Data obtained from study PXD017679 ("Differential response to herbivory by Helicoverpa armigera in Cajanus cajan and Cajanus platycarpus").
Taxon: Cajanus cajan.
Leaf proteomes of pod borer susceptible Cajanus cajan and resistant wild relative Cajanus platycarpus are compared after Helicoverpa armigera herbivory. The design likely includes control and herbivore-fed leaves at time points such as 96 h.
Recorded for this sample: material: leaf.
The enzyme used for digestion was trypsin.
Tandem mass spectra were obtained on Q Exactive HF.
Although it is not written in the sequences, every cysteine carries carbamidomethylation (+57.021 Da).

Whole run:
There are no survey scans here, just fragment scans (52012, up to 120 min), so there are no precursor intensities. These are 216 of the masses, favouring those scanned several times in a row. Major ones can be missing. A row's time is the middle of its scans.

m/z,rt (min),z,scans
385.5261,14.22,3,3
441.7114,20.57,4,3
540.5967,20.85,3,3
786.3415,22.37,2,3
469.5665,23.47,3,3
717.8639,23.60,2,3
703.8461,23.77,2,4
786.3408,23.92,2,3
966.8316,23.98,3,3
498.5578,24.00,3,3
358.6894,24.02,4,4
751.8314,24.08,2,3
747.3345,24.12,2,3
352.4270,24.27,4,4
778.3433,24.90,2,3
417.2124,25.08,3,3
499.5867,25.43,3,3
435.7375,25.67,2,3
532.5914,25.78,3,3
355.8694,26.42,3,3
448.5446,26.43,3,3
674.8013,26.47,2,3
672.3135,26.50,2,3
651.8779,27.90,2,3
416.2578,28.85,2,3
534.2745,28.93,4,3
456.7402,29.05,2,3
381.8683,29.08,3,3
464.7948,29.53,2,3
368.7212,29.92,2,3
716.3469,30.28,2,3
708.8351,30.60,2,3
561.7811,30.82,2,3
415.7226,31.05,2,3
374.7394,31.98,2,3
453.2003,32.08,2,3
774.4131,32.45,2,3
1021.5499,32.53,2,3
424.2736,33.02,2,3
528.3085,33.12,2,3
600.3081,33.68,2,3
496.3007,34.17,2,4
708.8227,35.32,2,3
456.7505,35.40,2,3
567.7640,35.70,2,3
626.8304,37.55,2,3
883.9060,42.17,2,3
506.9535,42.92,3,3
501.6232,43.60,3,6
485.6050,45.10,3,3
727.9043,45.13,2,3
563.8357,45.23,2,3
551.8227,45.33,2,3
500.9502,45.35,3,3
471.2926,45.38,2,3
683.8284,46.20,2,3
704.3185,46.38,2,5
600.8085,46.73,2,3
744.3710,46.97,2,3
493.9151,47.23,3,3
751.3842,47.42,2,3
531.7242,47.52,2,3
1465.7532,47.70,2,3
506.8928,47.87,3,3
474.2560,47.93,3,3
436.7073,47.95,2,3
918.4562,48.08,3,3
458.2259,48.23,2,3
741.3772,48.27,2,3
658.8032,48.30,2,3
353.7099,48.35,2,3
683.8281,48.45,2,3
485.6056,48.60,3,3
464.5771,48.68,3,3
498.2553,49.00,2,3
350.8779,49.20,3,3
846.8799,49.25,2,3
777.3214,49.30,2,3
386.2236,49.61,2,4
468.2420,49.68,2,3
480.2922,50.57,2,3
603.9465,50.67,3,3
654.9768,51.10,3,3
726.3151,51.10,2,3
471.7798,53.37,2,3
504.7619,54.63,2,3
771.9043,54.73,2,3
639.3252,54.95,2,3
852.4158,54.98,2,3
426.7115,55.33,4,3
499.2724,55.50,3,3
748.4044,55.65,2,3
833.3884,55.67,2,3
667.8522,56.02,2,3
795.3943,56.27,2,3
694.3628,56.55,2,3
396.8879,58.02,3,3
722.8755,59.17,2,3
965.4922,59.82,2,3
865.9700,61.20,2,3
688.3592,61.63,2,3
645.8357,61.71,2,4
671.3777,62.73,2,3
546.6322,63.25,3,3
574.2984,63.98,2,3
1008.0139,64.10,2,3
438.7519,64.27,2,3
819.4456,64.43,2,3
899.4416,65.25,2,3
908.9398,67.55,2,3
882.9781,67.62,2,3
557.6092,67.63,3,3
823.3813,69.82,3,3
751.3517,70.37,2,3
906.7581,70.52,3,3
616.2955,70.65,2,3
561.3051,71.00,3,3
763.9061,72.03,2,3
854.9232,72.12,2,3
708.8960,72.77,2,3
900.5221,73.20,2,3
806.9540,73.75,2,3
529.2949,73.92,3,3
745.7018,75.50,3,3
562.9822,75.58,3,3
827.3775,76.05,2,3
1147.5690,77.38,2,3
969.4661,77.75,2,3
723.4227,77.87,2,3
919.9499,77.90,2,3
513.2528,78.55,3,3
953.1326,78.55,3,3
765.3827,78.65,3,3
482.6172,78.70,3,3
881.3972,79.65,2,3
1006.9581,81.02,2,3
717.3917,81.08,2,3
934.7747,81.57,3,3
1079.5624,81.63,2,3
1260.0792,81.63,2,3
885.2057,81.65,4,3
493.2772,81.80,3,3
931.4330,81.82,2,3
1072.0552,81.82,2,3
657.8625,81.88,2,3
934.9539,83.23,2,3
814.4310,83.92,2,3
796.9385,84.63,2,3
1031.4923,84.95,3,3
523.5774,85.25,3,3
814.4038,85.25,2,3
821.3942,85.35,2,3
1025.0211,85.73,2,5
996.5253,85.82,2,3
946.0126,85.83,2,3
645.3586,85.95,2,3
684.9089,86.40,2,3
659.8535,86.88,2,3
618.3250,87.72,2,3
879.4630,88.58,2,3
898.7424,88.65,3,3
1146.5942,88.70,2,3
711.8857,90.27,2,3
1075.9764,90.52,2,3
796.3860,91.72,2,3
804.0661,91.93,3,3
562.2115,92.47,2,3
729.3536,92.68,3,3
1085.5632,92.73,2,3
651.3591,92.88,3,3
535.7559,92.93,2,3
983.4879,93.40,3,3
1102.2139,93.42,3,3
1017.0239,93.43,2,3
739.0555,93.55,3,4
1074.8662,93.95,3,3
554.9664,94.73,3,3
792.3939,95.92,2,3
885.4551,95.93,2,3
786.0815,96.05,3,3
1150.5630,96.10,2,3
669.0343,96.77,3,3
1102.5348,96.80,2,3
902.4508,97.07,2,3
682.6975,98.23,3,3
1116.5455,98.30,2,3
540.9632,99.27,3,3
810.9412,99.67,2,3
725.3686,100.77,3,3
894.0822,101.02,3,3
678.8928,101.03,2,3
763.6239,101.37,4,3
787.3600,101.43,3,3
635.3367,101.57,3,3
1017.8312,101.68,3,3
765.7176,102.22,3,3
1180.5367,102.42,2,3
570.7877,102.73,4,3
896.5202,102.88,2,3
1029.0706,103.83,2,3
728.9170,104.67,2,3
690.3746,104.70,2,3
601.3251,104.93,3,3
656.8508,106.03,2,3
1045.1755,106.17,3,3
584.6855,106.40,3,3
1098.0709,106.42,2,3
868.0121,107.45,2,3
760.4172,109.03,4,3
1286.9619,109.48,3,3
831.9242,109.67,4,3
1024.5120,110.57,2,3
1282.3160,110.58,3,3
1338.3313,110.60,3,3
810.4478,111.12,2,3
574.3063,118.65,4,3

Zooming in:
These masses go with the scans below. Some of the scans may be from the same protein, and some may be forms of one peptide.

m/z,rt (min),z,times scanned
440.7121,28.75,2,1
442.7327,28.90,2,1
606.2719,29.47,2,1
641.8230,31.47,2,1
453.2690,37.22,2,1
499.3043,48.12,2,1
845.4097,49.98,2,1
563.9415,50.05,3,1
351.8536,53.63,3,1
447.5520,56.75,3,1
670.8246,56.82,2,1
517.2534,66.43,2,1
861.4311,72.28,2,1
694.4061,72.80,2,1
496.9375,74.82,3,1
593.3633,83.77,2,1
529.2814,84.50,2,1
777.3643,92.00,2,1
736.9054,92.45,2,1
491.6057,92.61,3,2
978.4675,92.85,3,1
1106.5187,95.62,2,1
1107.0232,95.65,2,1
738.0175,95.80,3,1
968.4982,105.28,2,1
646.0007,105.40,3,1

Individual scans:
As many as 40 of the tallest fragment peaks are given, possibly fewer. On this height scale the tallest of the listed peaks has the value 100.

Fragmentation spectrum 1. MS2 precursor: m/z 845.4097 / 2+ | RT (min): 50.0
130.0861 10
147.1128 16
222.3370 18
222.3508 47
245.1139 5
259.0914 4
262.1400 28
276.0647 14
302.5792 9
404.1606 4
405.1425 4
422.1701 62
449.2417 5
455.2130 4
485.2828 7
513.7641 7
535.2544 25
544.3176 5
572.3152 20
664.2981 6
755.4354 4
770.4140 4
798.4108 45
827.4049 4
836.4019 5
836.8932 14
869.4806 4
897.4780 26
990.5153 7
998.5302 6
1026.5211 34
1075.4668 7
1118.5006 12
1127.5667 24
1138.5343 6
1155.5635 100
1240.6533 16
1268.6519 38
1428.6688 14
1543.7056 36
Explained peaks:
| m/z | ion |
|---|---|
| 147.1128 | y1 |
| 262.1400 | y2 |
| 422.1701 | y3 |
| 535.2544 | y4 |
| 664.2981 | y5 |
| 1118.5006 | y9 |
| 485.2828 | b5 |
| 572.3152 | b6 |
| 798.4108 | b8 |
| 897.4780 | b9 |
| 449.2417 | b9^2 |
| 1026.5211 | b10 |
| 513.7641 | b10^2 |
| 1155.5635 | b11 |
| 1268.6519 | b12 |
| 1428.6688 | b13 |
| 1543.7056 | b14 |
| 130.0861 | y1-NH3 |
| 245.1139 | y2-NH3 |
| 404.1606 | y3-H2O |
| 405.1425 | y3-NH3 |
| 1138.5343 | b11-NH3 |
| 544.3176 | a6 |
| 770.4140 | a8 |
| 869.4806 | a9 |
| 998.5302 | a10 |
| 1127.5667 | a11 |
| 1240.6533 | a12 |
| 836.4019 | p-H2O^2 |
| 836.8932 | p-NH3^2 |
| 259.0914 | internal EE |
| 276.0647 | internal CD |
| 455.2130 | internal PEVE |
Plausible peptides:
#1 RGGLTSPEVEEICDK	near certain, 99%
From: phosphoglucomutase (alpha-D-glucose-1,6-bisphosphate-dependent) (KK1_014387, A0A151SVY8)

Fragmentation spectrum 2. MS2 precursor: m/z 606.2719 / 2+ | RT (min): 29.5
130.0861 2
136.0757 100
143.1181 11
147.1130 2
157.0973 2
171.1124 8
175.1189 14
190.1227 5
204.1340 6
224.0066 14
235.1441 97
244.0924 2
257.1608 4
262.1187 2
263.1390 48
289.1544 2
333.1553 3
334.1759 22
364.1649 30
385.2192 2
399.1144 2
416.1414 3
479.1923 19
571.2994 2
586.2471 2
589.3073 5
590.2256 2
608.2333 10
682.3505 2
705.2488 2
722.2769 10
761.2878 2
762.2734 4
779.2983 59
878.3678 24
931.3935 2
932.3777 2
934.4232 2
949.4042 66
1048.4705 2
Explained peaks:
| m/z | ion |
|---|---|
| 147.1130 | y1 |
| 204.1340 | y2 |
| 364.1649 | y3 |
| 479.1923 | y4 |
| 608.2333 | y5 |
| 722.2769 | y6 |
| 779.2983 | y7 |
| 878.3678 | y8 |
| 949.4042 | y9 |
| 1048.4705 | y10 |
| 263.1390 | b2 |
| 334.1759 | b3 |
| 130.0861 | y1-NH3 |
| 590.2256 | y5-H2O |
| 705.2488 | y6-NH3 |
| 761.2878 | y7-H2O |
| 762.2734 | y7-NH3 |
| 931.3935 | y9-H2O |
| 932.3777 | y9-NH3 |
| 235.1441 | a2 |
| 143.1181 | internal VA-CO |
| 157.0973 | internal VG |
| 171.1124 | internal VA |
| 244.0924 | internal NE |
| 416.1414 | internal GNED |
| 136.0757 | imm. Y |
Plausible peptides:
#1 YVAVGNEDCGK	near certain, 99%
From: non-reducing end alpha-L-arabinofuranosidase (KK1_018654, A0A151TAK5)

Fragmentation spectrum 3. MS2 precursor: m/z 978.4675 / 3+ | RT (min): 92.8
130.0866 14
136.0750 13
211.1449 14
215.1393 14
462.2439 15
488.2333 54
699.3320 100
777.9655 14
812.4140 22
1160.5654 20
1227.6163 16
Explained peaks:
| m/z | ion |
|---|---|
| 488.2333 | y4 |
| 699.3320 | y6 |
| 812.4140 | y7 |
| 1160.5654 | y10 |
| 130.0866 | y1-NH3 |
| 211.1449 | internal IP |
| 462.2439 | internal HLNP |
Plausible peptides:
#1 LGADTFGSLHLNPDGMFPNHIPNPEDK	toss-up, 60%
From: phosphoglucomutase (alpha-D-glucose-1,6-bisphosphate-dependent) (KK1_014387, A0A151SVY8), if the peptide is right

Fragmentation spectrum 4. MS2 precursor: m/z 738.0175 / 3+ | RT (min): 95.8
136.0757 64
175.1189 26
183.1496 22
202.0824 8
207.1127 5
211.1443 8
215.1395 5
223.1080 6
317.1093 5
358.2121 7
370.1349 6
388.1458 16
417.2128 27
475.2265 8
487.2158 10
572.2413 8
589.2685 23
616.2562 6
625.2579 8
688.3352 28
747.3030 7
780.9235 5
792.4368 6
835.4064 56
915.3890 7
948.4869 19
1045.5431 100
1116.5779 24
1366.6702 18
Explained peaks:
| m/z | ion |
|---|---|
| 175.1189 | y1 |
| 475.2265 | y4 |
| 589.2685 | y5 |
| 688.3352 | y6 |
| 835.4064 | y7 |
| 948.4869 | y8 |
| 1045.5431 | y9 |
| 1116.5779 | y10 |
| 1366.6702 | y12 |
| 202.0824 | b2 |
| 317.1093 | b3 |
| 388.1458 | b4 |
| 487.2158 | b5 |
| 616.2562 | b6 |
| 747.3030 | b7 |
| 572.2413 | y5-NH3 |
| 370.1349 | b4-H2O |
| 915.3890 | b9-H2O |
| 183.1496 | internal PL-CO |
| 211.1443 | internal PL |
| 358.2121 | internal PLF |
| 136.0757 | imm. Y |
Plausible peptides:
#1 NSDAVEMVSYAPLFVNANDR	near certain, 99%
From: non-reducing end alpha-L-arabinofuranosidase (KK1_018654, A0A151TAK5)

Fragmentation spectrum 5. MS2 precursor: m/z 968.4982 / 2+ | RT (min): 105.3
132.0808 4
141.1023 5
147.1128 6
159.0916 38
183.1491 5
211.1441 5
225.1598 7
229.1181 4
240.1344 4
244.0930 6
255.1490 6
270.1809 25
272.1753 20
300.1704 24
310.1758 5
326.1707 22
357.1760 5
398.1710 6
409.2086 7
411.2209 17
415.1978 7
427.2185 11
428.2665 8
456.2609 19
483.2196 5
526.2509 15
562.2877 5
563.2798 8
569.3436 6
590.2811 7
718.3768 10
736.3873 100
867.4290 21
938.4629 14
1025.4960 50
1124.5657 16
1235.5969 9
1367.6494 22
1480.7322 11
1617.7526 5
Explained peaks:
| m/z | ion |
|---|---|
| 147.1128 | y1 |
| 310.1758 | y2 |
| 411.2209 | y3 |
| 526.2509 | y4 |
| 736.3873 | y6 |
| 867.4290 | y7 |
| 938.4629 | y8 |
| 1025.4960 | y9 |
| 1124.5657 | y10 |
| 1367.6494 | y12 |
| 1480.7322 | y13 |
| 270.1809 | b3 |
| 456.2609 | b4 |
| 569.3436 | b5 |
| 718.3768 | y6-H2O |
| 1235.5969 | y11-NH3 |
| 428.2665 | a4 |
| 183.1491 | internal PL-CO |
| 211.1441 | internal PL |
| 229.1181 | internal LD |
| 244.0930 | internal DQ |
| 272.1753 | internal IW-CO |
| 300.1704 | internal IW |
| 326.1707 | internal PLD |
| 357.1760 | internal LDQ |
| 415.1978 | internal WLD |
| 427.2185 | internal PLDT |
| 590.2811 | internal PLDTY |
| 159.0916 | imm. W |
Plausible peptides:
#1 GVIWLDQVSAMPLDTYK	near certain, 99%
From: non-reducing end alpha-L-arabinofuranosidase (KK1_018654, A0A151TAK5)

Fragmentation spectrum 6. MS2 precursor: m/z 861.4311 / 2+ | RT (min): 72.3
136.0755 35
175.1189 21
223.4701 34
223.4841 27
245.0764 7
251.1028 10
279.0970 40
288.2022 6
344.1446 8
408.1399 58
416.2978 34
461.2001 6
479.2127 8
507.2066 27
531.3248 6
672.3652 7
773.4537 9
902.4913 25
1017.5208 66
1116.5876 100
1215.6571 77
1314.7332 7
Explained peaks:
| m/z | ion |
|---|---|
| 175.1189 | y1 |
| 288.2022 | y2 |
| 416.2978 | y3 |
| 531.3248 | y4 |
| 773.4537 | y6 |
| 902.4913 | y7 |
| 1017.5208 | y8 |
| 1116.5876 | y9 |
| 1215.6571 | y10 |
| 1314.7332 | y11 |
| 279.0970 | b2 |
| 408.1399 | b3 |
| 507.2066 | b4 |
| 251.1028 | a2 |
| 479.2127 | a4 |
| 245.0764 | internal DE |
| 344.1446 | internal DEV |
| 136.0755 | imm. Y |
Plausible peptides:
#1 YDEVVVDEELDKIR	near certain, 99%
From: phosphoglucomutase (alpha-D-glucose-1,6-bisphosphate-dependent) (KK1_014387, A0A151SVY8)

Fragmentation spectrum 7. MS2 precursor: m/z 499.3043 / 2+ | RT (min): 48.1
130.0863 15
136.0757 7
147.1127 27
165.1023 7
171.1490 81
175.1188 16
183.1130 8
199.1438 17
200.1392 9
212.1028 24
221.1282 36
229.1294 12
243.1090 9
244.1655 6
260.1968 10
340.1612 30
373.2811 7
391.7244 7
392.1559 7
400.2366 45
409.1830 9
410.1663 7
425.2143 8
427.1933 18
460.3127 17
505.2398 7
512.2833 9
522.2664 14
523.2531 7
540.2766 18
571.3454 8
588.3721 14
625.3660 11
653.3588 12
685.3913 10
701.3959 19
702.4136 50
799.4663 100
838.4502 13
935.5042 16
Explained peaks:
| m/z | ion |
|---|---|
| 147.1127 | y1 |
| 260.1968 | y2 |
| 373.2811 | y3 |
| 460.3127 | y4 |
| 588.3721 | y5 |
| 702.4136 | y6 |
| 799.4663 | y7 |
| 400.2366 | y7^2 |
| 199.1438 | b2 |
| 130.0863 | y1-NH3 |
| 571.3454 | y5-NH3 |
| 685.3913 | y6-NH3 |
| 391.7244 | y7-NH3^2 |
| 171.1490 | a2 |
| 212.1028 | internal PN |
| 243.1090 | internal NQ |
| 340.1612 | internal PNQ |
| 427.1933 | internal PNQS |
| 540.2766 | internal PNQSL |
| 653.3588 | internal PNQSLL |
Plausible peptides:
#1 VVPNQSLLK	near certain, 99%
From: non-reducing end alpha-L-arabinofuranosidase (KK1_018654, A0A151TAK5)

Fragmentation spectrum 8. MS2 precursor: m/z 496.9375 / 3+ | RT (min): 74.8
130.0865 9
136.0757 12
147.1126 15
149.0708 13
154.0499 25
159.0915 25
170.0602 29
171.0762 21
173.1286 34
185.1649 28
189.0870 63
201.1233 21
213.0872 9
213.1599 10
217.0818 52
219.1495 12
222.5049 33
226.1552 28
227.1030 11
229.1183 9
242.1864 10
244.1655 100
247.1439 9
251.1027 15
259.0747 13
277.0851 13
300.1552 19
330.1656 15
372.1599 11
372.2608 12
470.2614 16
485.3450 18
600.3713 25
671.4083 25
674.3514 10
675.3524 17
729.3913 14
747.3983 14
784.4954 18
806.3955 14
Explained peaks:
| m/z | ion |
|---|---|
| 147.1126 | y1 |
| 244.1655 | y2 |
| 372.2608 | y3 |
| 485.3450 | y4 |
| 600.3713 | y5 |
| 671.4083 | y6 |
| 784.4954 | y7 |
| 217.0818 | b2 |
| 330.1656 | b3 |
| 130.0865 | y1-NH3 |
| 226.1552 | y2-H2O |
| 189.0870 | a2 |
| 185.1649 | internal LV-CO |
| 201.1233 | internal VE-CO |
| 213.1599 | internal LV |
| 229.1183 | internal VE |
| 242.1864 | internal LK |
| 259.0747 | internal EM[Oxidation]-H2O |
| 277.0851 | internal EM[Oxidation] |
| 300.1552 | internal LAD |
Plausible peptides:
#1 SELVEM[Oxidation]LADLKPK	near certain, 99%
From: non-reducing end alpha-L-arabinofuranosidase (KK1_018654, A0A151TAK5)

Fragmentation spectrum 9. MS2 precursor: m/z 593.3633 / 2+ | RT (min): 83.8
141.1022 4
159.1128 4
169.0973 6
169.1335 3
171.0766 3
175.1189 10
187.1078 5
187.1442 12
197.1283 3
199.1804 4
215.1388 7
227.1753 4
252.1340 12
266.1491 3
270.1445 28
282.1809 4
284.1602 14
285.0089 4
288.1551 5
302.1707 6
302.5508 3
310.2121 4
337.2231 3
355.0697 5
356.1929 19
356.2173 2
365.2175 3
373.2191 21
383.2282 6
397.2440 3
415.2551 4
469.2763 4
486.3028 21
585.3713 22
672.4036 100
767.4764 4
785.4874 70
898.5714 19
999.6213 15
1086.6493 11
Explained peaks:
| m/z | ion |
|---|---|
| 175.1189 | y1 |
| 373.2191 | y3 |
| 486.3028 | y4 |
| 585.3713 | y5 |
| 672.4036 | y6 |
| 785.4874 | y7 |
| 898.5714 | y8 |
| 999.6213 | y9 |
| 1086.6493 | y10 |
| 187.1078 | b2 |
| 288.1551 | b3 |
| 356.1929 | y3-NH3 |
| 469.2763 | y4-NH3 |
| 767.4764 | y7-H2O |
| 169.0973 | b2-H2O |
| 270.1445 | b3-H2O |
| 383.2282 | b4-H2O |
| 159.1128 | a2 |
| 187.1442 | internal TL-CO |
| 197.1283 | internal TL-H2O |
| 199.1804 | internal LL-CO |
| 215.1388 | internal TL |
| 227.1753 | internal LL |
| 284.1602 | internal STL-H2O |
| 302.1707 | internal STL |
| 310.2121 | internal VLP |
| 397.2440 | internal SVLP |
| 415.2551 | internal STLL |
Plausible peptides:
#1 VSTLLSVLPTR	near certain, 99%
From: phosphoglucomutase (alpha-D-glucose-1,6-bisphosphate-dependent) (KK1_014387, A0A151SVY8)

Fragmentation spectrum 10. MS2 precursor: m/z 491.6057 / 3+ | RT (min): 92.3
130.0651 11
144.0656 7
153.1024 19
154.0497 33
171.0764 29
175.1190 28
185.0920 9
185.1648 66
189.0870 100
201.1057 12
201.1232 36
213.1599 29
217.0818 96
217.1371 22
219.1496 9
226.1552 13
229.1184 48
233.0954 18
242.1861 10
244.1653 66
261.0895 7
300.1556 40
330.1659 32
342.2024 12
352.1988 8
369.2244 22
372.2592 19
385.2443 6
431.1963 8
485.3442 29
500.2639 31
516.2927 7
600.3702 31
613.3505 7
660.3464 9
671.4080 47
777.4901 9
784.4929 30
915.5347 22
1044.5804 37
Relative to scan 8, the neutral mass is about 16.00 Da lighter. Recurring here: scan 8's b2, b3, y2, y3, y4, y5, y6 and y7.
Explained peaks:
| m/z | ion |
|---|---|
| 244.1653 | y2 |
| 372.2592 | y3 |
| 485.3442 | y4 |
| 600.3702 | y5 |
| 671.4080 | y6 |
| 784.4929 | y7 |
| 915.5347 | y8 |
| 1044.5804 | y9 |
| 217.0818 | b2 |
| 330.1659 | b3 |
| 226.1552 | y2-H2O |
| 189.0870 | a2 |
| 185.1648 | internal LV-CO |
| 201.1232 | internal VE-CO |
| 213.1599 | internal LV |
| 229.1184 | internal VE |
| 233.0954 | internal EM-CO |
| 242.1861 | internal LK |
| 261.0895 | internal EM |
| 300.1556 | internal LAD |
| 342.2024 | internal ELV |
| 431.1963 | internal MLAD |
Plausible peptides:
#1 SELVEMLADLKPK	near certain, 99%
From: non-reducing end alpha-L-arabinofuranosidase (KK1_018654, A0A151TAK5)

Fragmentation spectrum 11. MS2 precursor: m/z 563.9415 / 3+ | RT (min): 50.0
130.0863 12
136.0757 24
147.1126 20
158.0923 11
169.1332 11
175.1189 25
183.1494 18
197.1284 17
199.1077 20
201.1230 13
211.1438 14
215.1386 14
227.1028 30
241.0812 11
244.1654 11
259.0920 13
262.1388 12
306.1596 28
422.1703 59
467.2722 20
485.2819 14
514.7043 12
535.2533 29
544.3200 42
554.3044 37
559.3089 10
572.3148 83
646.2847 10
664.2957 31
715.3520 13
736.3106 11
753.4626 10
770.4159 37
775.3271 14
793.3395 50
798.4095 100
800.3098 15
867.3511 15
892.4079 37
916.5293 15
The same neutral mass as scan 1, at another charge and at about the same time. Recurring here: that scan's b5, b6, b8, y1, y2, y3, y4 and y5.
Explained peaks:
| m/z | ion |
|---|---|
| 147.1126 | y1 |
| 262.1388 | y2 |
| 422.1703 | y3 |
| 535.2533 | y4 |
| 664.2957 | y5 |
| 793.3395 | y6 |
| 892.4079 | y7 |
| 485.2819 | b5 |
| 572.3148 | b6 |
| 798.4095 | b8 |
| 130.0863 | y1-NH3 |
| 646.2847 | y5-H2O |
| 775.3271 | y6-H2O |
| 467.2722 | b5-H2O |
| 554.3044 | b6-H2O |
| 544.3200 | a6 |
| 770.4159 | a8 |
| 197.1284 | internal LT-H2O |
| 199.1077 | internal PE-CO |
| 215.1386 | internal LT |
| 227.1028 | internal PE |
| 241.0812 | internal EE-H2O |
| 259.0920 | internal EE |
Plausible peptides:
#1 RGGLTSPEVEEICDK	near certain, 99%
From: phosphoglucomutase (alpha-D-glucose-1,6-bisphosphate-dependent) (KK1_014387, A0A151SVY8)

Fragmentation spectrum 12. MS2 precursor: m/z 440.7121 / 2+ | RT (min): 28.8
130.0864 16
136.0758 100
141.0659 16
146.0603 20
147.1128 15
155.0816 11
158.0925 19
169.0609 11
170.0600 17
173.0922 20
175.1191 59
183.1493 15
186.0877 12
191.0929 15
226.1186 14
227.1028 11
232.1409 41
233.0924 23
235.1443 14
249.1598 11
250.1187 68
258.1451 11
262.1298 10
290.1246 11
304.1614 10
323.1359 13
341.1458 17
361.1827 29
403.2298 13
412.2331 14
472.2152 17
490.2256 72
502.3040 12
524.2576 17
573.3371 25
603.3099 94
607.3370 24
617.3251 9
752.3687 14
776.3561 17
Explained peaks:
| m/z | ion |
|---|---|
| 175.1191 | y1 |
| 232.1409 | y2 |
| 361.1827 | y3 |
| 490.2256 | y4 |
| 603.3099 | y5 |
| 158.0925 | y1-NH3 |
| 472.2152 | y4-H2O |
| 250.1187 | a2 |
| 136.0758 | imm. Y |
Plausible peptides:
#1 NYIEEGR	near certain, 99%
From: phosphoglucomutase (alpha-D-glucose-1,6-bisphosphate-dependent) (KK1_014387, A0A151SVY8)

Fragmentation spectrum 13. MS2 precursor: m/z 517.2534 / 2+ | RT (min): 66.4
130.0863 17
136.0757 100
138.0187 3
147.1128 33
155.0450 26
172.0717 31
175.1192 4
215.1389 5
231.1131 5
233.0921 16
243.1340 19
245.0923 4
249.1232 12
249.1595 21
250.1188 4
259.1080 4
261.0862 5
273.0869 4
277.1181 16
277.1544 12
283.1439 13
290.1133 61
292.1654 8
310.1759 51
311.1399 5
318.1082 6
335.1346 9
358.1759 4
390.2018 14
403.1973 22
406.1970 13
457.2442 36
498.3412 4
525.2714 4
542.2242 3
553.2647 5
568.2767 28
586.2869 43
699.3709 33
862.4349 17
Explained peaks:
| m/z | ion |
|---|---|
| 147.1128 | y1 |
| 310.1759 | y2 |
| 457.2442 | y3 |
| 586.2869 | y4 |
| 699.3709 | y5 |
| 862.4349 | y6 |
| 172.0717 | b2 |
| 335.1346 | b3 |
| 130.0863 | y1-NH3 |
| 292.1654 | y2-H2O |
| 568.2767 | y4-H2O |
| 155.0450 | b2-NH3 |
| 318.1082 | b3-NH3 |
| 215.1389 | internal LE-CO |
| 243.1340 | internal LE |
| 249.1232 | internal EF-CO |
| 249.1595 | internal YL-CO |
| 259.1080 | internal EF-H2O |
| 277.1181 | internal EF |
| 277.1544 | internal YL |
| 283.1439 | internal FY-CO |
| 311.1399 | internal FY |
| 390.2018 | internal LEF |
| 406.1970 | internal YLE |
| 553.2647 | internal YLEF |
| 136.0757 | imm. Y |
Plausible peptides:
#1 GNYLEFYK	near certain, 99%
From: non-reducing end alpha-L-arabinofuranosidase (KK1_018654, A0A151TAK5)

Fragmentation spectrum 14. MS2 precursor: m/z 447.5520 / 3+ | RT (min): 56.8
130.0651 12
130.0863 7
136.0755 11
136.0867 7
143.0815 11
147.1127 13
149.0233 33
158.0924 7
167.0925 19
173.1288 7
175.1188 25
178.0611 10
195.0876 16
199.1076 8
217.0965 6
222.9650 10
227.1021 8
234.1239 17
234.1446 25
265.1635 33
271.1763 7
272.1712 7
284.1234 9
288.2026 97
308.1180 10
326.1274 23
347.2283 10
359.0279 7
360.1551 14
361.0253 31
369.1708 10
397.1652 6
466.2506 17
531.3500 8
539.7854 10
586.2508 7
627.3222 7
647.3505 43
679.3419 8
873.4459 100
Explained peaks:
| m/z | ion |
|---|---|
| 175.1188 | y1 |
| 288.2026 | y2 |
| 647.3505 | y5 |
| 873.4459 | y7 |
| 143.0815 | b2 |
| 158.0924 | y1-NH3 |
| 271.1763 | y2-NH3 |
| 167.0925 | internal GH-CO |
| 195.0876 | internal GH |
| 199.1076 | internal PE-CO |
| 227.1021 | internal PE |
| 326.1274 | internal MGH |
| 360.1551 | internal PFD |
| 397.1652 | internal AMGH |
| 586.2508 | internal PEPFD |
Plausible peptides:
#1 AAMGHPEPFDLR	very likely, 90%
From: non-reducing end alpha-L-arabinofuranosidase (KK1_018654, A0A151TAK5)

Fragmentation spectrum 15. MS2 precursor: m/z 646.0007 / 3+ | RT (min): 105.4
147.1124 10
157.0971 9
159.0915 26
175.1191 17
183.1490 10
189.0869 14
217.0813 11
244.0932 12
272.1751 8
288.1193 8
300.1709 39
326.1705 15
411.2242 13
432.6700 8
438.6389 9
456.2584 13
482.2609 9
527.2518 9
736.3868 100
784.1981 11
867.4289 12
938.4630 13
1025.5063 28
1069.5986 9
Same neutral mass as scan 5, at another charge and at about the same time. Recurring here: that scan's b4, y1, y3, y6, y7, y8 and y9.
Explained peaks:
| m/z | ion |
|---|---|
| 147.1124 | y1 |
| 411.2242 | y3 |
| 736.3868 | y6 |
| 867.4289 | y7 |
| 938.4630 | y8 |
| 1025.5063 | y9 |
| 157.0971 | b2 |
| 456.2584 | b4 |
| 189.0869 | internal DT-CO |
| 217.0813 | internal DT |
| 244.0932 | internal DQ |
| 272.1751 | internal IW-CO |
| 300.1709 | internal IW |
| 326.1705 | internal PLD |
| 159.0915 | imm. W |
Plausible peptides:
#1 GVIWLDQVSAMPLDTYK	near certain, 99%
From: non-reducing end alpha-L-arabinofuranosidase (KK1_018654, A0A151TAK5)

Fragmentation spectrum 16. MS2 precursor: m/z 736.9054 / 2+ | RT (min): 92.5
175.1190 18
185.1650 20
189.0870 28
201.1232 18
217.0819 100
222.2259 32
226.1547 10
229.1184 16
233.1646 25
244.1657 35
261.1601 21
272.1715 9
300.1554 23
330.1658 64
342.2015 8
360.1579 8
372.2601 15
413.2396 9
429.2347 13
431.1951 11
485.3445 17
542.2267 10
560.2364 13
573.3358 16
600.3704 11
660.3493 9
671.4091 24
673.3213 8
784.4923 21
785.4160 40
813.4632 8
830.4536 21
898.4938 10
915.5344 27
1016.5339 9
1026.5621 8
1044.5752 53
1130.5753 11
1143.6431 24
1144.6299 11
The same neutral mass as scan 10, at another charge and at about the same time. The peaks in common include scan 10's y2, y3, y4, y5, y6, y7, y8 and y9.
Explained peaks:
| m/z | ion |
|---|---|
| 244.1657 | y2 |
| 372.2601 | y3 |
| 485.3445 | y4 |
| 600.3704 | y5 |
| 671.4091 | y6 |
| 784.4923 | y7 |
| 915.5344 | y8 |
| 1044.5752 | y9 |
| 1143.6431 | y10 |
| 217.0819 | b2 |
| 330.1658 | b3 |
| 429.2347 | b4 |
| 226.1547 | y2-H2O |
| 1026.5621 | y9-H2O |
| 189.0870 | a2 |
| 201.1232 | internal VE-CO |
| 229.1184 | internal VE |
| 300.1554 | internal LAD |
| 342.2015 | internal ELV |
| 360.1579 | internal VEM |
| 413.2396 | internal LADL |
| 431.1951 | internal MLAD |
Plausible peptides:
#1 SELVEMLADLKPK	near certain, 99%
From: non-reducing end alpha-L-arabinofuranosidase (KK1_018654, A0A151TAK5)

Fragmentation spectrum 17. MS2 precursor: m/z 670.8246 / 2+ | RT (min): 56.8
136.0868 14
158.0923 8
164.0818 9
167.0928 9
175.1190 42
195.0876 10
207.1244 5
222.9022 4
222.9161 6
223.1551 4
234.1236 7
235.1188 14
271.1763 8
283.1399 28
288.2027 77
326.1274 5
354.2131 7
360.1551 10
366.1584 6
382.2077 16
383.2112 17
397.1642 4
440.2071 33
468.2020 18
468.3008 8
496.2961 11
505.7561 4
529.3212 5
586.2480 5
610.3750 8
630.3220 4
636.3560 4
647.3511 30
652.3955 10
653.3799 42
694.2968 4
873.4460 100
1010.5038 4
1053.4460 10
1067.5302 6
Same neutral mass as scan 14, in a different charge state and at about the same time. The peaks in common include scan 14's y1, y2, y5 and y7.
Explained peaks:
| m/z | ion |
|---|---|
| 175.1190 | y1 |
| 288.2027 | y2 |
| 647.3511 | y5 |
| 873.4460 | y7 |
| 1010.5038 | y8 |
| 505.7561 | y8^2 |
| 1067.5302 | y9 |
| 468.2020 | b5 |
| 694.2968 | b7 |
| 1053.4460 | b10 |
| 158.0923 | y1-NH3 |
| 271.1763 | y2-NH3 |
| 630.3220 | y5-NH3 |
| 440.2071 | a5 |
| 167.0928 | internal GH-CO |
| 195.0876 | internal GH |
| 207.1244 | internal HP-CO |
| 235.1188 | internal HP |
| 326.1274 | internal MGH |
| 360.1551 | internal PFD |
| 397.1642 | internal AMGH |
| 586.2480 | internal PEPFD |
Plausible peptides:
#1 AAMGHPEPFDLR	near certain, 99%
From: non-reducing end alpha-L-arabinofuranosidase (KK1_018654, A0A151TAK5)

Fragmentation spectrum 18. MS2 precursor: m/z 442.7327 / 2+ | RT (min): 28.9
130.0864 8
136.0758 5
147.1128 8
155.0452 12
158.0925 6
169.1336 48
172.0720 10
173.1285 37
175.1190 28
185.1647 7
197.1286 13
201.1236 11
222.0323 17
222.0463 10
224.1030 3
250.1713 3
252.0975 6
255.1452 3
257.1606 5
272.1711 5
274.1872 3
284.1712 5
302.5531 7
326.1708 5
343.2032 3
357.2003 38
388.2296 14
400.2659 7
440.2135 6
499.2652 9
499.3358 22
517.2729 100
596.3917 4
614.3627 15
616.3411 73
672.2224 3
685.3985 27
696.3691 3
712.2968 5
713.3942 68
Explained peaks:
| m/z | ion |
|---|---|
| 175.1190 | y1 |
| 274.1872 | y2 |
| 388.2296 | y3 |
| 517.2729 | y4 |
| 616.3411 | y5 |
| 713.3942 | y6 |
| 357.2003 | y6^2 |
| 172.0720 | b2 |
| 158.0925 | y1-NH3 |
| 257.1606 | y2-NH3 |
| 499.2652 | y4-H2O |
| 696.3691 | y6-NH3 |
| 155.0452 | b2-NH3 |
| 252.0975 | b3-NH3 |
| 169.1336 | internal PV-CO |
| 197.1286 | internal PV |
| 326.1708 | internal PVE |
| 440.2135 | internal NPVE |
Plausible peptides:
#1 GNPVENVR	near certain, 99%
From: phosphoglucomutase (alpha-D-glucose-1,6-bisphosphate-dependent) (KK1_014387, A0A151SVY8)
Apparently also in the isolation window: SLADVKPR, charge 2, m/z 443.26; its peaks: b2 201.1236, y2 272.1711, y3 400.2659, y4 499.3358, y5 614.3627, y6 685.3985

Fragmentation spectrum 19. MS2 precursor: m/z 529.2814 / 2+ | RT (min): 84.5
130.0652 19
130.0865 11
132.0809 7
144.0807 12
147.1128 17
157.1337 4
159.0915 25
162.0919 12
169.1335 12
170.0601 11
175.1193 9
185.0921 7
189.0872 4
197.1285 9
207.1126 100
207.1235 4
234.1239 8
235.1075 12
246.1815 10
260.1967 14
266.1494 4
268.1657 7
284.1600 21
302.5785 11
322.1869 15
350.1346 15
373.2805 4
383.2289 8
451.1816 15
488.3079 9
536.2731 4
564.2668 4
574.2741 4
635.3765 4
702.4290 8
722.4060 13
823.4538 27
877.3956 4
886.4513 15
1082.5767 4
Explained peaks:
| m/z | ion |
|---|---|
| 147.1128 | y1 |
| 260.1967 | y2 |
| 373.2805 | y3 |
| 488.3079 | y4 |
| 635.3765 | y5 |
| 722.4060 | y6 |
| 823.4538 | y7 |
| 235.1075 | b2 |
| 130.0865 | y1-NH3 |
| 207.1126 | a2 |
| 189.0872 | internal TS |
| 350.1346 | internal SFD |
| 451.1816 | internal TSFD |
Plausible peptides:
#1 SFTSFDLLK	near certain, 99%
From: non-reducing end alpha-L-arabinofuranosidase (KK1_018654, A0A151TAK5)

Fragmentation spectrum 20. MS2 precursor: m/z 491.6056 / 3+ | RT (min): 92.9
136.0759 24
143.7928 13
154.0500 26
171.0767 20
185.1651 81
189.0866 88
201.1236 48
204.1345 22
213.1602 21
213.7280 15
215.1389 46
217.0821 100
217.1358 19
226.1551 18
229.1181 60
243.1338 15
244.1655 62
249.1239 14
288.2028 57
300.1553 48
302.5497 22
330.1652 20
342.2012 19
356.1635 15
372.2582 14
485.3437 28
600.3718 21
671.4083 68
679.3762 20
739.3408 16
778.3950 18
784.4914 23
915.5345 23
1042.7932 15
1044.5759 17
Same precursor as scan 10. Recurring here: scan 10's y2, y3, y4, y5, y6, y7, y8 and y9.
Explained peaks:
| m/z | ion |
|---|---|
| 244.1655 | y2 |
| 372.2582 | y3 |
| 485.3437 | y4 |
| 600.3718 | y5 |
| 671.4083 | y6 |
| 784.4914 | y7 |
| 915.5345 | y8 |
| 1044.5759 | y9 |
| 217.0821 | b2 |
| 330.1652 | b3 |
| 226.1551 | y2-H2O |
| 189.0866 | a2 |
| 185.1651 | internal LV-CO |
| 201.1236 | internal VE-CO |
| 213.1602 | internal LV |
| 215.1389 | internal EL-CO |
| 229.1181 | internal VE |
| 243.1338 | internal EL |
| 300.1553 | internal LAD |
| 342.2012 | internal ELV |
Plausible peptides:
#1 SELVEMLADLKPK	near certain, 99%
From: non-reducing end alpha-L-arabinofuranosidase (KK1_018654, A0A151TAK5)

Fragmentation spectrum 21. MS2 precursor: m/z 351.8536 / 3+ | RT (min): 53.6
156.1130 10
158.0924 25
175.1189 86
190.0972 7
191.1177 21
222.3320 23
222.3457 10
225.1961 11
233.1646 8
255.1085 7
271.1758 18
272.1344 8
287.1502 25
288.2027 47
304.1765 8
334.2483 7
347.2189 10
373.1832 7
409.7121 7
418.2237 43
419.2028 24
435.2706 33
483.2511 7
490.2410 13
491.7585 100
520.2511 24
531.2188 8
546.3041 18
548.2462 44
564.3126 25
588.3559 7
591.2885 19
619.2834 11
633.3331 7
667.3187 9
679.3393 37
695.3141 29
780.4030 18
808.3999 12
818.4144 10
Explained peaks:
| m/z | ion |
|---|---|
| 175.1189 | y1 |
| 288.2027 | y2 |
| 435.2706 | y3 |
| 564.3126 | y4 |
| 679.3393 | y5 |
| 418.2237 | y6^2 |
| 491.7585 | y7^2 |
| 490.2410 | b4 |
| 619.2834 | b5 |
| 158.0924 | y1-NH3 |
| 271.1758 | y2-NH3 |
| 546.3041 | y4-H2O |
| 818.4144 | y6-NH3 |
| 409.7121 | y6-NH3^2 |
| 191.1177 | a2 |
| 347.2189 | a3 |
| 591.2885 | a5 |
| 272.1344 | internal RD |
| 304.1765 | internal FR |
| 419.2028 | internal FRD |
| 548.2462 | internal FRDE |
Plausible peptides:
#1 AFRDEFLR	near certain, 99%
From: phosphoglucomutase (alpha-D-glucose-1,6-bisphosphate-dependent) (KK1_014387, A0A151SVY8)

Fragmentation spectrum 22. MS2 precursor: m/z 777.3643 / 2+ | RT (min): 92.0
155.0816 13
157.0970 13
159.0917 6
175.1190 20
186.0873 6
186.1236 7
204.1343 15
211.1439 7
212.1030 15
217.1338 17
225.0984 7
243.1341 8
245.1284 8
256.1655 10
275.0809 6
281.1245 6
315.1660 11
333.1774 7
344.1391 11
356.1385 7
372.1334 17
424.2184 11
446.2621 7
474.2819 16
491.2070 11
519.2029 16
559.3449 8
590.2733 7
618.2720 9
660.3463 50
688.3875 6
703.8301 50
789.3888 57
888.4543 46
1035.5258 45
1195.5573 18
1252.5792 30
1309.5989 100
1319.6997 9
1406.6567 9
Explained peaks:
| m/z | ion |
|---|---|
| 175.1190 | y1 |
| 474.2819 | y3 |
| 660.3463 | y5 |
| 789.3888 | y6 |
| 888.4543 | y7 |
| 1035.5258 | y8 |
| 1195.5573 | y9 |
| 1252.5792 | y10 |
| 1309.5989 | y11 |
| 1406.6567 | y12 |
| 703.8301 | y12^2 |
| 245.1284 | b2 |
| 519.2029 | b5 |
| 217.1338 | a2 |
| 491.2070 | a5 |
| 155.0816 | internal PG |
| 212.1030 | internal PGG |
| 275.0809 | internal GGC |
| 372.1334 | internal PGGC |
| 618.2720 | internal PGGCFV |
| 159.0917 | imm. W |
Plausible peptides:
#1 FPGGCFVEGEWLR	near certain, 99%
From: non-reducing end alpha-L-arabinofuranosidase (KK1_018654, A0A151TAK5)

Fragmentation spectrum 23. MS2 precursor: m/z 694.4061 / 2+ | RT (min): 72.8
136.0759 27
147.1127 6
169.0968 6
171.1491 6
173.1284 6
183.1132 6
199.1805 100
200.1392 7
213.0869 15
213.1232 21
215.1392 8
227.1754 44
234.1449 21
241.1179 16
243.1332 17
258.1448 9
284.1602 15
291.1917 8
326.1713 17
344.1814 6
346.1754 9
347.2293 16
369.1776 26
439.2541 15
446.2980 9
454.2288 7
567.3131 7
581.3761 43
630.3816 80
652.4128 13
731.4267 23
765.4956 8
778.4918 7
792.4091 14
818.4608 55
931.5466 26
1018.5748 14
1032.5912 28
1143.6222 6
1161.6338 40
Explained peaks:
| m/z | ion |
|---|---|
| 147.1127 | y1 |
| 234.1449 | y2 |
| 347.2293 | y3 |
| 446.2980 | y4 |
| 630.3816 | y6 |
| 731.4267 | y7 |
| 818.4608 | y8 |
| 931.5466 | y9 |
| 1032.5912 | y10 |
| 1161.6338 | y11 |
| 227.1754 | b2 |
| 1143.6222 | y11-H2O |
| 439.2541 | b4-H2O |
| 199.1805 | a2 |
| 215.1392 | internal TL |
| 243.1332 | internal IE |
| 284.1602 | internal PSV |
| 326.1713 | internal IET-H2O |
| 344.1814 | internal IET |
Plausible peptides:
#1 LIETLSTPSVLSK	near certain, 99%
From: MFP1 attachment factor 1 (KK1_009678, A0A151TTY3)

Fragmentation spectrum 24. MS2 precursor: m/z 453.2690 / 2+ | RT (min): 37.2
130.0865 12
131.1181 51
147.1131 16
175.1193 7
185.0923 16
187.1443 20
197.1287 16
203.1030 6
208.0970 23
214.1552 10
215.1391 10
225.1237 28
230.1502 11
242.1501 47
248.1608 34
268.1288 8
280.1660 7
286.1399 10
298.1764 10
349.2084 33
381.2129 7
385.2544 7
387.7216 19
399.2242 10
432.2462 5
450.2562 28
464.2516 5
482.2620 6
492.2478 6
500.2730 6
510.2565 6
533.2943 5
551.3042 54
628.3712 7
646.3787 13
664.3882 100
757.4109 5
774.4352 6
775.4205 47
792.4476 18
Explained peaks:
| m/z | ion |
|---|---|
| 147.1131 | y1 |
| 248.1608 | y2 |
| 349.2084 | y3 |
| 450.2562 | y4 |
| 551.3042 | y5 |
| 664.3882 | y6 |
| 792.4476 | y7 |
| 242.1501 | b2 |
| 130.0865 | y1-NH3 |
| 230.1502 | y2-H2O |
| 432.2462 | y4-H2O |
| 533.2943 | y5-H2O |
| 646.3787 | y6-H2O |
| 774.4352 | y7-H2O |
| 775.4205 | y7-NH3 |
| 387.7216 | y7-H2O^2 |
| 225.1237 | b2-NH3 |
| 214.1552 | a2 |
| 185.0923 | internal TT-H2O |
| 187.1443 | internal LT-CO |
| 197.1287 | internal LT-H2O |
| 203.1030 | internal TT |
| 215.1391 | internal LT |
Plausible peptides:
#1 LQLTTTTK	near certain, 99%
From: non-reducing end alpha-L-arabinofuranosidase (KK1_018654, A0A151TAK5)

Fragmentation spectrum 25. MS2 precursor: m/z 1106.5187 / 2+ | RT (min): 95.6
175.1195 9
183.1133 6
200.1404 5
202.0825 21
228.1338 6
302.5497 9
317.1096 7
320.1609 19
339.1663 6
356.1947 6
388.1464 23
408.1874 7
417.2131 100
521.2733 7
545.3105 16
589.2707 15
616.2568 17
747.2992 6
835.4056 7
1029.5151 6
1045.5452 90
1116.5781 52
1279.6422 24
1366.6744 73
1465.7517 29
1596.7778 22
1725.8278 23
Same neutral mass as scan 4, in a different charge state and at about the same time. The peaks in common include that scan's b6, b7, y1, y5, y7, y9, y10 and y12.
Explained peaks:
| m/z | ion |
|---|---|
| 175.1195 | y1 |
| 589.2707 | y5 |
| 835.4056 | y7 |
| 1045.5452 | y9 |
| 1116.5781 | y10 |
| 1279.6422 | y11 |
| 1366.6744 | y12 |
| 1465.7517 | y13 |
| 1596.7778 | y14 |
| 1725.8278 | y15 |
| 202.0825 | b2 |
| 317.1096 | b3 |
| 388.1464 | b4 |
| 616.2568 | b6 |
| 747.2992 | b7 |
Plausible peptides:
#1 NSDAVEMVSYAPLFVNANDR	near certain, 99%
From: non-reducing end alpha-L-arabinofuranosidase (KK1_018654, A0A151TAK5)

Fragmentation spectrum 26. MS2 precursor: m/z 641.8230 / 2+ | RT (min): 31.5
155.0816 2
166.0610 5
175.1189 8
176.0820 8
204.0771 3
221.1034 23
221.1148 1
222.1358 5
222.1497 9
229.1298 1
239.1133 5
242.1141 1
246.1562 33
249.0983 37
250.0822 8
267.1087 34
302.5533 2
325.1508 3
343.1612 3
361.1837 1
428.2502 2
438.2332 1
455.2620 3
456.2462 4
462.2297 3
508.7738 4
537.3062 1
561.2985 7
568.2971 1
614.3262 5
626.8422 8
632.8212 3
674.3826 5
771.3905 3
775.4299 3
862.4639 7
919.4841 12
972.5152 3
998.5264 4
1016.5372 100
Explained peaks:
| m/z | ion |
|---|---|
| 175.1189 | y1 |
| 246.1562 | y2 |
| 361.1837 | y3 |
| 462.2297 | y4 |
| 561.2985 | y5 |
| 674.3826 | y6 |
| 775.4299 | y7 |
| 862.4639 | y8 |
| 919.4841 | y9 |
| 1016.5372 | y10 |
| 508.7738 | y10^2 |
| 267.1087 | b2 |
| 229.1298 | y2-NH3 |
| 998.5264 | y10-H2O |
| 568.2971 | y11-H2O^2 |
| 249.0983 | b2-H2O |
| 239.1133 | a2 |
| 632.8212 | p-H2O^2 |
| 155.0816 | internal PG |
| 242.1141 | internal PGS |
| 343.1612 | internal PGST |
| 456.2462 | internal PGSTI |
Plausible peptides:
#1 EHPGSTIVTDAR	near certain, 99%
From: phosphoglucomutase (alpha-D-glucose-1,6-bisphosphate-dependent) (KK1_014387, A0A151SVY8)

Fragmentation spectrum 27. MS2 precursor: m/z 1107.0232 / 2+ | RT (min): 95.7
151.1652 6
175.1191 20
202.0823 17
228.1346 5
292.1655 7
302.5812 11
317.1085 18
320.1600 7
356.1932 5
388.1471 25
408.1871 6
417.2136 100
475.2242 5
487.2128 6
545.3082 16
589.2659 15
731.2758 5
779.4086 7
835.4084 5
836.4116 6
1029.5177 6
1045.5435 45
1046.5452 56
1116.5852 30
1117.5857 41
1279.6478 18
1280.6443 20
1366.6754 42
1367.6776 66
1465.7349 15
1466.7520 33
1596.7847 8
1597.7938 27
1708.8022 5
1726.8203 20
Explained peaks:
| m/z | ion |
|---|---|
| 175.1191 | y1 |
| 475.2242 | y4 |
| 589.2659 | y5 |
| 835.4084 | y7 |
| 1045.5435 | y9 |
| 1116.5852 | y10 |
| 1279.6478 | y11 |
| 1366.6754 | y12 |
| 1465.7349 | y13 |
| 1596.7847 | y14 |
| 202.0823 | b2 |
| 317.1085 | b3 |
| 388.1471 | b4 |
| 487.2128 | b5 |
| 1708.8022 | y15-NH3 |
| 836.4116 | y7 13C |
| 1046.5452 | y9 13C |
| 1117.5857 | y10 13C |
| 1280.6443 | y11 13C |
| 1367.6776 | y12 13C |
| 1597.7938 | y14 13C |
Plausible peptides:
#1 NSDAVEMVSYAPLFVNANDR picked at isotope +1	near certain, 99%
From: non-reducing end alpha-L-arabinofuranosidase (KK1_018654, A0A151TAK5)

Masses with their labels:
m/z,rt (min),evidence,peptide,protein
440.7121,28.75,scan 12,NYIEEGR,"phosphoglucomutase (alpha-D-glucose-1,6-bisphosphate-dependent) (A0A151SVY8)"
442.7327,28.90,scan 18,GNPVENVR,"phosphoglucomutase (alpha-D-glucose-1,6-bisphosphate-dependent) (A0A151SVY8)"
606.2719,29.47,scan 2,YVAVGNEDCGK,non-reducing end alpha-L-arabinofuranosidase (A0A151TAK5)
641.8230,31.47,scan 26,EHPGSTIVTDAR,"phosphoglucomutase (alpha-D-glucose-1,6-bisphosphate-dependent) (A0A151SVY8)"
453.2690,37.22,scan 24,LQLTTTTK,non-reducing end alpha-L-arabinofuranosidase (A0A151TAK5)
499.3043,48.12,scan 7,VVPNQSLLK,non-reducing end alpha-L-arabinofuranosidase (A0A151TAK5)
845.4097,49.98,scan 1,RGGLTSPEVEEICDK,"phosphoglucomutase (alpha-D-glucose-1,6-bisphosphate-dependent) (A0A151SVY8)"
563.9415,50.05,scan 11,RGGLTSPEVEEICDK,"phosphoglucomutase (alpha-D-glucose-1,6-bisphosphate-dependent) (A0A151SVY8)"
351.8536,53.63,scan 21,AFRDEFLR,"phosphoglucomutase (alpha-D-glucose-1,6-bisphosphate-dependent) (A0A151SVY8)"
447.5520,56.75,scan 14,AAMGHPEPFDLR,non-reducing end alpha-L-arabinofuranosidase (A0A151TAK5)
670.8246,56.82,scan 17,AAMGHPEPFDLR,non-reducing end alpha-L-arabinofuranosidase (A0A151TAK5)
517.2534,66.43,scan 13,GNYLEFYK,non-reducing end alpha-L-arabinofuranosidase (A0A151TAK5)
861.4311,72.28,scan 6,YDEVVVDEELDKIR,"phosphoglucomutase (alpha-D-glucose-1,6-bisphosphate-dependent) (A0A151SVY8)"
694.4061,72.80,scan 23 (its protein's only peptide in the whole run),LIETLSTPSVLSK,MFP1 attachment factor 1 (A0A151TTY3) (rests on one peptide)
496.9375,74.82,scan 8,SELVEM[Oxidation]LADLKPK,non-reducing end alpha-L-arabinofuranosidase (A0A151TAK5)
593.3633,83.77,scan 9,VSTLLSVLPTR,"phosphoglucomutase (alpha-D-glucose-1,6-bisphosphate-dependent) (A0A151SVY8)"
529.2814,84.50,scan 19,SFTSFDLLK,non-reducing end alpha-L-arabinofuranosidase (A0A151TAK5)
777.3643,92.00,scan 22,FPGGCFVEGEWLR,non-reducing end alpha-L-arabinofuranosidase (A0A151TAK5)
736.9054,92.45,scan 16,SELVEMLADLKPK,non-reducing end alpha-L-arabinofuranosidase (A0A151TAK5)
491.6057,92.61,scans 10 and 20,SELVEMLADLKPK,non-reducing end alpha-L-arabinofuranosidase (A0A151TAK5)
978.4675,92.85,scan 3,LGADTFGSLHLNPDGMFPNHIPNPEDK (uncertain),"phosphoglucomutase (alpha-D-glucose-1,6-bisphosphate-dependent) (A0A151SVY8), if the peptide is right"
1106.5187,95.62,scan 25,NSDAVEMVSYAPLFVNANDR,non-reducing end alpha-L-arabinofuranosidase (A0A151TAK5)
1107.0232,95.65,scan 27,NSDAVEMVSYAPLFVNANDR picked at isotope +1,non-reducing end alpha-L-arabinofuranosidase (A0A151TAK5)
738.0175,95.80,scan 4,NSDAVEMVSYAPLFVNANDR,non-reducing end alpha-L-arabinofuranosidase (A0A151TAK5)
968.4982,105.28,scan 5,GVIWLDQVSAMPLDTYK,non-reducing end alpha-L-arabinofuranosidase (A0A151TAK5)
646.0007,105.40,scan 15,GVIWLDQVSAMPLDTYK,non-reducing end alpha-L-arabinofuranosidase (A0A151TAK5)

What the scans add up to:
- Scans 1, 6, 9, 11, 12, 18, 21 and 26: 7 peptides of phosphoglucomutase (alpha-D-glucose-1,6-bisphosphate-dependent) (KK1_014387, A0A151SVY8). These scans cover residues 58-71, 119-126, 201-215, 227-237, 371-382, 506-512 and 590-597 of its 620 residues. Scan 3 may belong here too.
- Scans 2, 4, 5, 7, 8, 10, 13, 14, 15, 16, 17, 19, 20, 22, 24, 25 and 27: 10 peptides of non-reducing end alpha-L-arabinofuranosidase (KK1_018654, A0A151TAK5). These scans cover residues 216-240, 246-258, 262-274, 367-389, 394-401, 491-510, 626-634 and 648-656 of its 674 residues.